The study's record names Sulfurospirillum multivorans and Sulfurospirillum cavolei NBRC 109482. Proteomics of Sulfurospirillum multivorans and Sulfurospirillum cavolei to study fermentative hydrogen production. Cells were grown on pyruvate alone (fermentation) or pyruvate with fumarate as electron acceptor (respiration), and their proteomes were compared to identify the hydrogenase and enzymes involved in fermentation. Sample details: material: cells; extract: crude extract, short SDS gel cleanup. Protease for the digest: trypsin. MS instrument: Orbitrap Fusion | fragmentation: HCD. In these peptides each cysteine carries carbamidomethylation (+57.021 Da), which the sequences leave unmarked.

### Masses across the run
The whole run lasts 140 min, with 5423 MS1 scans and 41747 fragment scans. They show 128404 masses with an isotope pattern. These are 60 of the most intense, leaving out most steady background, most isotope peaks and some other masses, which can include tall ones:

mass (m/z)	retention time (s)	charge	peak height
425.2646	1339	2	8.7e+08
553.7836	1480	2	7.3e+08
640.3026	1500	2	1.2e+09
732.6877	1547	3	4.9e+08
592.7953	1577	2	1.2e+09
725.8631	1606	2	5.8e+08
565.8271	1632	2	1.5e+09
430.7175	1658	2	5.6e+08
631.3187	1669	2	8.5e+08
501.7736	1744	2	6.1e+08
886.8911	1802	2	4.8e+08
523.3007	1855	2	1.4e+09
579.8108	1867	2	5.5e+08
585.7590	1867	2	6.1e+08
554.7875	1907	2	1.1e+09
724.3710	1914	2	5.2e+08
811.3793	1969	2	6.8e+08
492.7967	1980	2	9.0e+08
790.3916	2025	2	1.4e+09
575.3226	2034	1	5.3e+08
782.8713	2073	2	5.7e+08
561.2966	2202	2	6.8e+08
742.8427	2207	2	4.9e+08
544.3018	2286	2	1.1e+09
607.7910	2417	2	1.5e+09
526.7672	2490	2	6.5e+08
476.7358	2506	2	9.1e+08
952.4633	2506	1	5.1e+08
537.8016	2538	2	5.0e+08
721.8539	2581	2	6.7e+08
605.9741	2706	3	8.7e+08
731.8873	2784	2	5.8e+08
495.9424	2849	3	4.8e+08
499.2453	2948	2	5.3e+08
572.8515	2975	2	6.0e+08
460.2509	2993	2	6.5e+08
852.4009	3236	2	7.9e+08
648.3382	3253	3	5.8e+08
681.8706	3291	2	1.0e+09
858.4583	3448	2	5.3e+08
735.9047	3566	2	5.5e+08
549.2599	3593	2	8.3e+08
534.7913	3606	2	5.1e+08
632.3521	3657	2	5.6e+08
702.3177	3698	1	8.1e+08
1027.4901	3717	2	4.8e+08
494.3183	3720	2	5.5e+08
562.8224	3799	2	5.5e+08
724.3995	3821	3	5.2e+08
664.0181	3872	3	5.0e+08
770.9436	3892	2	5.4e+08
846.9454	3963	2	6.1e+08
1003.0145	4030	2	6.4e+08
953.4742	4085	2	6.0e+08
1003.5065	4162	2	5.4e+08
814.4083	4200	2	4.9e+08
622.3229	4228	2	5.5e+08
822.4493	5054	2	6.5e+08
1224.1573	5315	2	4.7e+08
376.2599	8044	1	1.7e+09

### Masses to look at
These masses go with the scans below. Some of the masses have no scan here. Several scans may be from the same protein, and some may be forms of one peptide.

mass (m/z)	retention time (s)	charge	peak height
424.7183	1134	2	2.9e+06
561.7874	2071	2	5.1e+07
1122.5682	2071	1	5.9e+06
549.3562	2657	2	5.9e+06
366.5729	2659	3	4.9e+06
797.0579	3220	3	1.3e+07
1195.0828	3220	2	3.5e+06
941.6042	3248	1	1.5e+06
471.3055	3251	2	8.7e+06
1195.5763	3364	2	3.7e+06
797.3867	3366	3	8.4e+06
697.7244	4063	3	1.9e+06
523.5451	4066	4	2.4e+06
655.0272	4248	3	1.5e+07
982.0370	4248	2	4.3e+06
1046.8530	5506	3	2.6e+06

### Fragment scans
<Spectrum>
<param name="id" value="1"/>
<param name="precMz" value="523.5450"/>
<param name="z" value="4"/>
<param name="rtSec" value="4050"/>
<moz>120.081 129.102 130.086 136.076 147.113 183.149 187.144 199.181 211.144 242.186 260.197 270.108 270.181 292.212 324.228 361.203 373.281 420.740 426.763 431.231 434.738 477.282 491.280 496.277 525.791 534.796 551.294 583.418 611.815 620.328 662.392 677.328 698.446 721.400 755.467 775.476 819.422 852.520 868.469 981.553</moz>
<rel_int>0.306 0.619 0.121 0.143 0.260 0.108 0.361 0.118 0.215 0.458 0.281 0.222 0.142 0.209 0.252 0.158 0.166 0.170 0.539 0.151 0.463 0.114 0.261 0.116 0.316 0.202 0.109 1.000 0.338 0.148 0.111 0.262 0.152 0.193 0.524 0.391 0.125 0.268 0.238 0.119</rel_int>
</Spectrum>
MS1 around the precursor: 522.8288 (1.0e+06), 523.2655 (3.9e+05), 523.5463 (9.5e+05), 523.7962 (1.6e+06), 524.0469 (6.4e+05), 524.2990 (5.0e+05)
Call: KGDIHGLFLSNGPGDPLILK
ID confidence: confident
Protein: Carbamoyl phosphate synthase small chain (carA, A0AA86E0F3)
Ions assigned:
- imm F, 120.08
- y1-H2O, 129.10
- y1-NH3, 130.09
- y1, 147.11
- internal-PL-CO, 183.15
- y3^2+, 187.14
- internal-PL, 211.14
- y2-H2O, 242.19
- y2, 260.20
- internal-PGD, 270.11
- y5^2+, 292.21
- internal-PLI, 324.23
- b7^2+, 361.20
- y3, 373.28
- y8^2+, 426.76
- b8^2+, 434.74
- b9^2+, 491.28
- b10-H2O^2+, 525.79
- b10^2+, 534.80
- b5, 551.29
- y5, 583.42
- b12-NH3^2+, 611.82
- b12^2+, 620.33
- y6, 698.45
- b7, 721.40
- y7, 755.47
- y8, 852.52
- b8, 868.47
- b9, 981.55

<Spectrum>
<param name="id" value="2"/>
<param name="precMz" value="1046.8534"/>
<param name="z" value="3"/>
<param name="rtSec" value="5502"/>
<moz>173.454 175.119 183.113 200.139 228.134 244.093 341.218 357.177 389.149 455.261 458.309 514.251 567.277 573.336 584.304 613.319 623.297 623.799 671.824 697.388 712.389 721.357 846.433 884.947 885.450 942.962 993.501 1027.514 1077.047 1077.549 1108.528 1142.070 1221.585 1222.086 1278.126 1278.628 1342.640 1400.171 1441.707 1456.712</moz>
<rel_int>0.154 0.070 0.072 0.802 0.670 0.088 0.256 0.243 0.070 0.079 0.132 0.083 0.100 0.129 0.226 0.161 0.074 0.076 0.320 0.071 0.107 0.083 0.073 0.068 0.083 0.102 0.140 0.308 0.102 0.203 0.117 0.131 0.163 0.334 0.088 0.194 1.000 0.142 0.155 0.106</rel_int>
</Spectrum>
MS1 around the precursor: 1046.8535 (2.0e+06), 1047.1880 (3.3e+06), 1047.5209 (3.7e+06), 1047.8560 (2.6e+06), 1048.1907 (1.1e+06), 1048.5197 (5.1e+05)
Call: NILNELCEVGLDVEVVPHDFSADDVIAR
ID confidence: confident
Protein: Carbamoyl phosphate synthase small chain (carA, A0AA86E0F3)
Ions assigned:
- y1, 175.12
- a2, 200.14
- b2, 228.13
- internal-NE, 244.09
- b3, 341.22
- internal-LNE, 357.18
- internal-CEV, 389.15
- b4, 455.26
- y4, 458.31
- b5-NH3, 567.28
- y5, 573.34
- b5, 584.30
- y11^2+, 623.30
- y11^2+ M+1, 623.80
- y12^2+, 671.82
- b6, 697.39
- y13^2+, 721.36
- y8, 846.43
- y16^2+, 884.95
- y16^2+ M+1, 885.45
- y9, 993.50
- y19^2+, 1027.51
- y20^2+, 1077.05
- y20^2+ M+1, 1077.55
- y10, 1108.53
- y22^2+, 1221.59
- y22^2+ M+1, 1222.09
- y23^2+, 1278.13
- y23^2+ M+1, 1278.63
- y12, 1342.64
- y13, 1441.71

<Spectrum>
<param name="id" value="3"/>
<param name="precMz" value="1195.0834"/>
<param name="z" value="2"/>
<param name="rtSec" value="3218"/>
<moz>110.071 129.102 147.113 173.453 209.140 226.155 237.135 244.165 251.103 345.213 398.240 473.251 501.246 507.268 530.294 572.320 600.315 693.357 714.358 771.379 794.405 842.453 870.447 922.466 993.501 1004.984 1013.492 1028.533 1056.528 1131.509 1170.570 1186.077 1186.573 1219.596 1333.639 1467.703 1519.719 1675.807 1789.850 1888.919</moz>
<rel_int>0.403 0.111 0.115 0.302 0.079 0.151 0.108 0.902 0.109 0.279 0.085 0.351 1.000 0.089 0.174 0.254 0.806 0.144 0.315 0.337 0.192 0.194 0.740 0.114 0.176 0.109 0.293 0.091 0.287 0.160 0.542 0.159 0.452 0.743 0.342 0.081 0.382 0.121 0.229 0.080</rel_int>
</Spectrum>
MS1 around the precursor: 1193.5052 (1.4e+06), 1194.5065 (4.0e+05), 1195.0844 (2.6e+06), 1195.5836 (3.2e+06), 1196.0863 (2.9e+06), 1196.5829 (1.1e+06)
Call: SYLHVNGVWNPEAQTYNATPK
ID confidence: confident
Protein: Carbamoyl phosphate synthase small chain (carA, A0AA86E0F3)
Ions assigned:
- imm H, 110.07
- y1-H2O, 129.10
- y1, 147.11
- internal-HV-CO, 209.14
- y2-H2O, 226.16
- internal-HV, 237.14
- y2, 244.17
- b2, 251.10
- y3, 345.21
- y4-H2O, 398.24
- a4, 473.25
- b4, 501.25
- y5, 530.29
- a5, 572.32
- b5, 600.32
- y6, 693.36
- b6, 714.36
- b7, 771.38
- y7, 794.41
- a8, 842.45
- b8, 870.45
- y8, 922.47
- y9, 993.50
- y18-NH3^2+, 1004.98
- y18^2+, 1013.49
- a9, 1028.53
- b9, 1056.53
- b10, 1170.57
- precursor-H2O^2+, 1186.08
- precursor-NH3^2+, 1186.57
- y11, 1219.60
- y12, 1333.64
- b13, 1467.70
- y13, 1519.72
- y15, 1675.81
- y16, 1789.85
- y17, 1888.92

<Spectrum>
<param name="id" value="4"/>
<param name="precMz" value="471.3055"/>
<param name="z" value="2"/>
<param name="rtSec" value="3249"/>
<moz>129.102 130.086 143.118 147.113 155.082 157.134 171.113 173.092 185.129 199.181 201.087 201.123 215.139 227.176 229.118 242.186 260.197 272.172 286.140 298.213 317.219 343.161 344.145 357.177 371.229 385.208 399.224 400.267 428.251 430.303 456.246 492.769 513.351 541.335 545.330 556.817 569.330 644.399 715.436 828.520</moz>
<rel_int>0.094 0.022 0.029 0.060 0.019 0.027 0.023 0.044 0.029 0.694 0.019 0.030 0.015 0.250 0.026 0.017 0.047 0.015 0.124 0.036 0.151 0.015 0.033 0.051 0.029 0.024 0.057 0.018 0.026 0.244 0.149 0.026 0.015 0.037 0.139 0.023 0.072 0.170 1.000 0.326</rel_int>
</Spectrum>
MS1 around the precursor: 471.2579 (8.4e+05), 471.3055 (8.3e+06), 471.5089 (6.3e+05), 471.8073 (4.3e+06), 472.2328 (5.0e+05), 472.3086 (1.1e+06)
Call: ILAVDLGIK
ID confidence: confident
Protein: Carbamoyl phosphate synthase small chain (carA, A0AA86E0F3)
Ions assigned:
- y1-H2O, 129.10
- y1-NH3, 130.09
- internal-AV-CO, 143.12
- y1, 147.11
- internal-LA-CO, 157.13
- internal-AV, 171.11
- internal-LA, 185.13
- a2, 199.18
- internal-DL-CO, 201.12
- b2, 227.18
- internal-DL, 229.12
- y2-H2O, 242.19
- y2, 260.20
- internal-AVD, 286.14
- b3, 298.21
- y3, 317.22
- internal-VDLG, 385.21
- internal-LAVD, 399.22
- y4, 430.30
- y5, 545.33
- y6, 644.40
- y7, 715.44
- y8, 828.52

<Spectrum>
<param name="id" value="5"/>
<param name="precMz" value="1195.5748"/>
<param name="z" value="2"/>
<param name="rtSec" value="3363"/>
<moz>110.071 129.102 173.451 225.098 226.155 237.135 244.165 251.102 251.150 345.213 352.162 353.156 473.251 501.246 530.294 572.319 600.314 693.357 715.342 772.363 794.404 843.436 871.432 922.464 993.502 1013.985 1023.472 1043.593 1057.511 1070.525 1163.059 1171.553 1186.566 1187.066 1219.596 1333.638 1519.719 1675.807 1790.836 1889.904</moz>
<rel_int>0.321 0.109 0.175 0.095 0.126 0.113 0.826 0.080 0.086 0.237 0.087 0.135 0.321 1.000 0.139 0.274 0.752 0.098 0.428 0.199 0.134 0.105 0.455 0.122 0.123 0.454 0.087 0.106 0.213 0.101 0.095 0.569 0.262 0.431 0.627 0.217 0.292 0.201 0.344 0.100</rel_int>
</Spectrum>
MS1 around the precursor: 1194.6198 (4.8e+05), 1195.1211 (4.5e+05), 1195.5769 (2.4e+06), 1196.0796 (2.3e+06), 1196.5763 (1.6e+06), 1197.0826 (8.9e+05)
Against scan 3, this peptide measures about 0.98 Da heavier. The peaks in common include that scan's y6, y7, y8, y9, y11, y12, y13 and y15. Shifted by that mass: scan 3's b6 to 715.34, b7 to 772.36, b8 to 871.43, b9 to 1057.51, b10 to 1171.55.
Call: SYLHVN(+0.98)GVWNPEAQTYNATPK
ID confidence: confident
Protein: Carbamoyl phosphate synthase small chain (carA, A0AA86E0F3)
Ions assigned:
- imm H, 110.07
- y1-H2O, 129.10
- y2-H2O, 226.16
- internal-HV, 237.14
- y2, 244.17
- b2, 251.10
- internal-LH, 251.15
- y3, 345.21
- internal-HVN(+0.98), 352.16
- a4, 473.25
- b4, 501.25
- y5, 530.29
- a5, 572.32
- b5, 600.31
- y6, 693.36
- b6, 715.34
- b7, 772.36
- y7, 794.40
- a8, 843.44
- b8, 871.43
- y8, 922.46
- y9, 993.50
- y18^2+, 1013.99
- b18^2+, 1023.47
- b9, 1057.51
- y19^2+, 1070.53
- b10, 1171.55
- precursor-H2O^2+, 1186.57
- precursor-NH3^2+, 1187.07
- y11, 1219.60
- y12, 1333.64
- y13, 1519.72
- y15, 1675.81
- y16, 1790.84
- y17, 1889.90

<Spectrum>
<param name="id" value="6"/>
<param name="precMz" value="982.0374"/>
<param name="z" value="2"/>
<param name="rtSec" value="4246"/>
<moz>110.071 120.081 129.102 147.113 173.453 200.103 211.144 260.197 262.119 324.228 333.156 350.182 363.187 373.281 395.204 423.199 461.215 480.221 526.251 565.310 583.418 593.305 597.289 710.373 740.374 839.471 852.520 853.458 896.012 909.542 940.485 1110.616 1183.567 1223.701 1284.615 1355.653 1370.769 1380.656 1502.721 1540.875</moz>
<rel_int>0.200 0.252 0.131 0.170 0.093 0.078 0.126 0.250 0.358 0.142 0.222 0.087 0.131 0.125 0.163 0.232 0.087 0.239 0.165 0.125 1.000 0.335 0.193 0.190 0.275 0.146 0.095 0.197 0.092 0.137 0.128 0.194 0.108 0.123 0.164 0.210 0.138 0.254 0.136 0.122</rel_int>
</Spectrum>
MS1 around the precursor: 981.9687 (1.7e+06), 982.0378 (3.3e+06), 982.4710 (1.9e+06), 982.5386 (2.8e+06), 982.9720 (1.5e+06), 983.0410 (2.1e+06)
Against scan 1, this peptide measures about 128.09 Da lighter. Shared peaks include that scan's y1, y2, y3, y5 and y8. Shifted by that mass: scan 1's b5 to 423.20 (b4 here), b7 to 593.31 (b6 here), b8 to 740.37 (b7 here), b9 to 853.46 (b8 here).
Call: GDIHGLFLSNGPGDPLILK
ID confidence: confident
Protein: Carbamoyl phosphate synthase small chain (carA, A0AA86E0F3)
Ions assigned:
- imm H, 110.07
- imm F, 120.08
- y1-H2O, 129.10
- y1, 147.11
- internal-PL, 211.14
- y2, 260.20
- internal-PLI, 324.23
- y3, 373.28
- a4, 395.20
- b4, 423.20
- b5, 480.22
- a6, 565.31
- y5, 583.42
- b6, 593.31
- b7, 740.37
- y16^2+, 839.47
- y8, 852.52
- b8, 853.46
- y17^2+, 896.01
- y9, 909.54
- b9, 940.49
- y11, 1110.62
- y12, 1223.70
- y13, 1370.77
- b14, 1380.66
- y15, 1540.88
Further peaks fit a co-eluting peptide: FNAQFATNEMVLAYTDK, charge 2, m/z 981.97; its peaks: b2 262.12, b3 333.16, y3 363.19, b4 461.22, y4 526.25, y5 597.29, y6 710.37, y10 1183.57, y11 1284.62, y12 1355.65, y13 1502.72

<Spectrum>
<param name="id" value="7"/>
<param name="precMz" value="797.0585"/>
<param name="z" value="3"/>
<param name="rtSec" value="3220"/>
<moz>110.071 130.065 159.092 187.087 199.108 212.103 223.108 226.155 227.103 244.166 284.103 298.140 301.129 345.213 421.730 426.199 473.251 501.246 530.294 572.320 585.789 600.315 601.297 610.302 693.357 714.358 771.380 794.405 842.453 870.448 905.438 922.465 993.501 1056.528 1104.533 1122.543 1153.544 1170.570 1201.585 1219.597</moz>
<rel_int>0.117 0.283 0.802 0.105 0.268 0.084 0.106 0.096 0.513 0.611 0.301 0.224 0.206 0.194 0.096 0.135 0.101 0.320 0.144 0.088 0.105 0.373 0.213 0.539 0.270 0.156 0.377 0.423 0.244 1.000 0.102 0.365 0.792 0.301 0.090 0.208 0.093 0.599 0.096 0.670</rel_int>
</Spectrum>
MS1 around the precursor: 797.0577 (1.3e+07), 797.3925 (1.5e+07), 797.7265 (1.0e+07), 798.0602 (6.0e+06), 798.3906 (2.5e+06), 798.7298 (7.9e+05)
The same neutral mass as scan 3, in a different charge state and at about the same time. Shared peaks include scan 3's y2, y3, y5, y6, y7, y8, y9 and y11.
Call: SYLHVNGVWNPEAQTYNATPK
ID confidence: confident
Protein: Carbamoyl phosphate synthase small chain (carA, A0AA86E0F3)
Ions assigned:
- imm H, 110.07
- imm W, 159.09
- internal-TP, 199.11
- internal-NP, 212.10
- a2, 223.11
- y2-H2O, 226.16
- internal-PE, 227.10
- y2, 244.17
- internal-PEA, 298.14
- internal-WN, 301.13
- y3, 345.21
- internal-PEAQ, 426.20
- a4, 473.25
- b4, 501.25
- y5, 530.29
- a5, 572.32
- b10^2+, 585.79
- b5, 600.32
- y11-H2O^2+, 601.30
- y11^2+, 610.30
- y6, 693.36
- b6, 714.36
- b7, 771.38
- y7, 794.41
- a8, 842.45
- b8, 870.45
- y8-NH3, 905.44
- y8, 922.47
- y9, 993.50
- b9, 1056.53
- y10-H2O, 1104.53
- y10, 1122.54
- b10-NH3, 1153.54
- b10, 1170.57
- y11-H2O, 1201.59
- y11, 1219.60

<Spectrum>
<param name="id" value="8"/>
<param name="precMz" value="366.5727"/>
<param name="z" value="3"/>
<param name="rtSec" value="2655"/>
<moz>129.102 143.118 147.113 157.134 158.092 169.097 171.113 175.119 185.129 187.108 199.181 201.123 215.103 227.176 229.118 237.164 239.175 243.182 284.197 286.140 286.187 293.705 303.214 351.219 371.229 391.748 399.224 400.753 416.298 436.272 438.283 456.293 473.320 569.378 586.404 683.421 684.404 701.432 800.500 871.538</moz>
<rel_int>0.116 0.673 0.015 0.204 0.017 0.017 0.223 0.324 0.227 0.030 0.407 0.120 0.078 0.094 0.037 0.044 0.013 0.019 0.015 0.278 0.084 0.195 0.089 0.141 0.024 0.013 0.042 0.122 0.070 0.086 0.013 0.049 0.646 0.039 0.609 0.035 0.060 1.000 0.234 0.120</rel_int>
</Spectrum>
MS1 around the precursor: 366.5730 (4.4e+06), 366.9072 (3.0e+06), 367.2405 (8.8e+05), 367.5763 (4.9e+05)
Relative to scan 4, this peptide measures about 156.10 Da heavier. Shared peaks include scan 4's b2. Shifted by that mass: that scan's y1 to 303.21 (y2 here), y2 to 416.30 (y3 here), y3 to 473.32 (y4 here), y4 to 586.40 (y5 here), y5 to 701.43 (y6 here).
Call: ILAVDLGIKR
ID confidence: confident
Protein: Carbamoyl phosphate synthase small chain (carA, A0AA86E0F3)
Ions assigned:
- internal-AV-CO, 143.12
- internal-LA-CO, 157.13
- y1-NH3, 158.09
- internal-AV, 171.11
- y1, 175.12
- internal-LA, 185.13
- internal-VD-CO, 187.11
- a2, 199.18
- internal-DL-CO, 201.12
- internal-VD, 215.10
- b2, 227.18
- internal-DL, 229.12
- y4^2+, 237.16
- internal-LAV, 284.20
- internal-AVD, 286.14
- y2-NH3, 286.19
- y5^2+, 293.71
- y2, 303.21
- y6^2+, 351.22
- y7-H2O^2+, 391.75
- internal-LAVD, 399.22
- y7^2+, 400.75
- y3, 416.30
- y8^2+, 436.27
- y4-NH3, 456.29
- y4, 473.32
- y5-NH3, 569.38
- y5, 586.40
- y6-H2O, 683.42
- y6-NH3, 684.40
- y6, 701.43
- y7, 800.50
- y8, 871.54

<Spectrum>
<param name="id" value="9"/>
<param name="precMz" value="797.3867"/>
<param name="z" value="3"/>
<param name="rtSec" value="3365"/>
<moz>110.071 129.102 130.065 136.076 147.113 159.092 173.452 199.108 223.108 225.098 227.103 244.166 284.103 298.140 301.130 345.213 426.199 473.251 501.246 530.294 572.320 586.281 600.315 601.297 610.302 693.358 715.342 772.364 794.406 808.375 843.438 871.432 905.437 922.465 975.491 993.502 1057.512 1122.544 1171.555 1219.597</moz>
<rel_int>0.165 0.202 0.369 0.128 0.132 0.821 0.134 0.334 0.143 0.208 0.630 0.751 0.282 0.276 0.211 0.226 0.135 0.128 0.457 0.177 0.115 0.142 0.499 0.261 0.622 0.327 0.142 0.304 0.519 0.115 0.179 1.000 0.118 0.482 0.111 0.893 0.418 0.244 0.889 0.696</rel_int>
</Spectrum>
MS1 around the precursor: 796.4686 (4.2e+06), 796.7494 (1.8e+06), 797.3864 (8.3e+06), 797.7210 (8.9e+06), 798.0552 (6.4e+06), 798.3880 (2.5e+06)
Same neutral mass as scan 5, in a different charge state and at about the same time. Recurring here: scan 5's y2, y3, y5, y6, y7, y8, y9 and y11.
Call: SYLHVN(+0.98)GVWNPEAQTYNATPK
ID confidence: confident
Protein: Carbamoyl phosphate synthase small chain (carA, A0AA86E0F3)
Ions assigned:
- imm H, 110.07
- y1-H2O, 129.10
- imm Y, 136.08
- y1, 147.11
- imm W, 159.09
- internal-TP, 199.11
- a2, 223.11
- internal-PE, 227.10
- y2, 244.17
- internal-PEA, 298.14
- internal-WN, 301.13
- y3, 345.21
- internal-PEAQ, 426.20
- a4, 473.25
- b4, 501.25
- y5, 530.29
- a5, 572.32
- b10^2+, 586.28
- b5, 600.32
- y11-H2O^2+, 601.30
- y11^2+, 610.30
- y6, 693.36
- b6, 715.34
- b7, 772.36
- y7, 794.41
- a8, 843.44
- b8, 871.43
- y8-NH3, 905.44
- y8, 922.47
- y9-H2O, 975.49
- y9, 993.50
- b9, 1057.51
- y10, 1122.54
- b10, 1171.56
- y11, 1219.60

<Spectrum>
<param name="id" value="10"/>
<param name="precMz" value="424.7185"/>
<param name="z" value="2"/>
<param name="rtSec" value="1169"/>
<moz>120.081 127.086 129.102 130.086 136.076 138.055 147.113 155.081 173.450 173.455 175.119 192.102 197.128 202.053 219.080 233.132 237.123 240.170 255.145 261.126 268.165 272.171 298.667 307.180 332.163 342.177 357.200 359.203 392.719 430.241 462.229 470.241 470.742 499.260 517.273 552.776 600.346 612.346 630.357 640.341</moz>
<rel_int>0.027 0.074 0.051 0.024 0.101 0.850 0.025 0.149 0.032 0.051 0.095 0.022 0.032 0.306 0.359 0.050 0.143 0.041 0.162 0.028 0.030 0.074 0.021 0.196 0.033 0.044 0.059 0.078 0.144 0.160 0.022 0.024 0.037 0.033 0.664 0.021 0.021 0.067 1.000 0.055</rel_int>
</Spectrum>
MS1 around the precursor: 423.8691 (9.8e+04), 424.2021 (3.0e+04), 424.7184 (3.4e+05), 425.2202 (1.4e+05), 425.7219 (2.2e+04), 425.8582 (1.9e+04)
Call: AM(+15.99)LSASPR
ID confidence: confident
Protein: Carbamoyl phosphate synthase small chain (carA, A0AA86E0F3)
Ions assigned:
- b2-CH4SO, 155.08
- y1, 175.12
- b2, 219.08
- internal-M(+15.99)L-CO, 233.13
- y2-NH3, 255.15
- internal-M(+15.99)L, 261.13
- b3-CH4SO, 268.17
- y2, 272.17
- b3, 332.16
- y3-NH3, 342.18
- y3, 359.20
- precursor-CH4SO^2+, 392.72
- y4, 430.24
- y5-H2O, 499.26
- y5, 517.27
- y6-H2O, 612.35
- y6, 630.36

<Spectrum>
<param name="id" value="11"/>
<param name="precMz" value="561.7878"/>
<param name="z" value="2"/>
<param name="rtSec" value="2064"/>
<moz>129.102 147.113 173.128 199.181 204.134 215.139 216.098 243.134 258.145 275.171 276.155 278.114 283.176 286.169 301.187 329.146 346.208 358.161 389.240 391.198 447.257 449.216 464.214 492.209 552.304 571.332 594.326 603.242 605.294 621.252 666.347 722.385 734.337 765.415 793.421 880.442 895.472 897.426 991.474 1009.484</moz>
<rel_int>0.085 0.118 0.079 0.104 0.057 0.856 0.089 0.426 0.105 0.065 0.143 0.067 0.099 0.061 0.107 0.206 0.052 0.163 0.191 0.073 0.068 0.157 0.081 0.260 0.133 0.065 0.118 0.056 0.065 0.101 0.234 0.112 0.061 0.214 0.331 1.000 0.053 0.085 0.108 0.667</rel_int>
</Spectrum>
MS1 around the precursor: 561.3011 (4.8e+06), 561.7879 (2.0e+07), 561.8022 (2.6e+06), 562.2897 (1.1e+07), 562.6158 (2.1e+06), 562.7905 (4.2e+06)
Call: IEDVNYIEK
ID confidence: confident
Protein: Carbamoyl phosphate synthase small chain (carA, A0AA86E0F3)
Ions assigned:
- y1-H2O, 129.10
- y1, 147.11
- a2, 215.14
- b2, 243.13
- y2-H2O, 258.15
- y2, 276.16
- internal-NY, 278.11
- internal-DVN, 329.15
- b3, 358.16
- y3, 389.24
- internal-NYI, 391.20
- internal-DVNY, 492.21
- y4, 552.30
- y5, 666.35
- b6, 734.34
- y6, 765.42
- y7, 880.44
- y8-H2O, 991.47
- y8, 1009.48

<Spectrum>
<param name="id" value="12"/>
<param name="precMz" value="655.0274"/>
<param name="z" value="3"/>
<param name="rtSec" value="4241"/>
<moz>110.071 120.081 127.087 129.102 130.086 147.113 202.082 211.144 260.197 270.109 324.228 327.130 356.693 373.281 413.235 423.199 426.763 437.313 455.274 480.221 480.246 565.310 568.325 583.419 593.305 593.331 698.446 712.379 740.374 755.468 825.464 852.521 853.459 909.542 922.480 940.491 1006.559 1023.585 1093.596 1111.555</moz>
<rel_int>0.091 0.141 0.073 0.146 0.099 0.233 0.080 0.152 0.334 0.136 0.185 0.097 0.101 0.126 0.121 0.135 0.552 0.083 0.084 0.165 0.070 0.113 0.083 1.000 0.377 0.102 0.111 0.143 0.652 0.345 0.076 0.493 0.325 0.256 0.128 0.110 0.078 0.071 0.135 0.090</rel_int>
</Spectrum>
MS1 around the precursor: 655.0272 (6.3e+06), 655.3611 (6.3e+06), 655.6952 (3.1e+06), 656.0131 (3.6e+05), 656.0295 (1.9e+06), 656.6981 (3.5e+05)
The same neutral mass as scan 6, in a different charge state and at about the same time. Recurring here: scan 6's b8, b9, y1, y2, y3, y5, y8 and y9.
Call: GDIHGLFLSNGPGDPLILK
ID confidence: confident
Protein: Carbamoyl phosphate synthase small chain (carA, A0AA86E0F3)
Ions assigned:
- imm H, 110.07
- imm F, 120.08
- y1-H2O, 129.10
- y1-NH3, 130.09
- y1, 147.11
- internal-SN, 202.08
- internal-PL, 211.14
- y2, 260.20
- internal-PGD, 270.11
- internal-PLI, 324.23
- internal-GPGD, 327.13
- y3, 373.28
- b4, 423.20
- y8^2+, 426.76
- internal-PLIL, 437.31
- y9^2+, 455.27
- b5, 480.22
- internal-PGDPL, 480.25
- a6, 565.31
- y5, 583.42
- b6, 593.31
- internal-PGDPLI, 593.33
- y6, 698.45
- a7, 712.38
- b7, 740.37
- y7, 755.47
- a8, 825.46
- y8, 852.52
- b8, 853.46
- y9, 909.54
- b9-H2O, 922.48
- b9, 940.49
- y10-NH3, 1006.56
- y10, 1023.59
- y11-NH3, 1093.60
- b11, 1111.56

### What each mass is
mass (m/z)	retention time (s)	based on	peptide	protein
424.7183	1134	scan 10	AM(+15.99)LSASPR	carA
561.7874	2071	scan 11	IEDVNYIEK	carA
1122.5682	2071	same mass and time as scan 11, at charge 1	IEDVNYIEK	carA
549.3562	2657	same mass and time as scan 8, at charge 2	ILAVDLGIKR	carA
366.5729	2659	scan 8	ILAVDLGIKR	carA
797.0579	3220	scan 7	SYLHVNGVWNPEAQTYNATPK	carA
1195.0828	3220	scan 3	SYLHVNGVWNPEAQTYNATPK	carA
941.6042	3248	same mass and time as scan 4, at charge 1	ILAVDLGIK	carA
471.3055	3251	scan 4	ILAVDLGIK	carA
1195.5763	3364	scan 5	SYLHVN(+0.98)GVWNPEAQTYNATPK	carA
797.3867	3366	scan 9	SYLHVN(+0.98)GVWNPEAQTYNATPK	carA
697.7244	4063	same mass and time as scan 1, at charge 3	KGDIHGLFLSNGPGDPLILK	carA
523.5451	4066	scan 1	KGDIHGLFLSNGPGDPLILK	carA
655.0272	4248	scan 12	GDIHGLFLSNGPGDPLILK	carA
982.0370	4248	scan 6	GDIHGLFLSNGPGDPLILK	carA
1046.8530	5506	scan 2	NILNELCEVGLDVEVVPHDFSADDVIAR	carA

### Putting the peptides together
- Scans 1, 2, 3, 4, 5, 6, 7, 8, 9, 10, 11 and 12: 8 peptides of Carbamoyl phosphate synthase small chain (carA, A0AA86E0F3). These scans cover residues 145-161, 167-187, 193-230 and 233-252 of its 376 residues.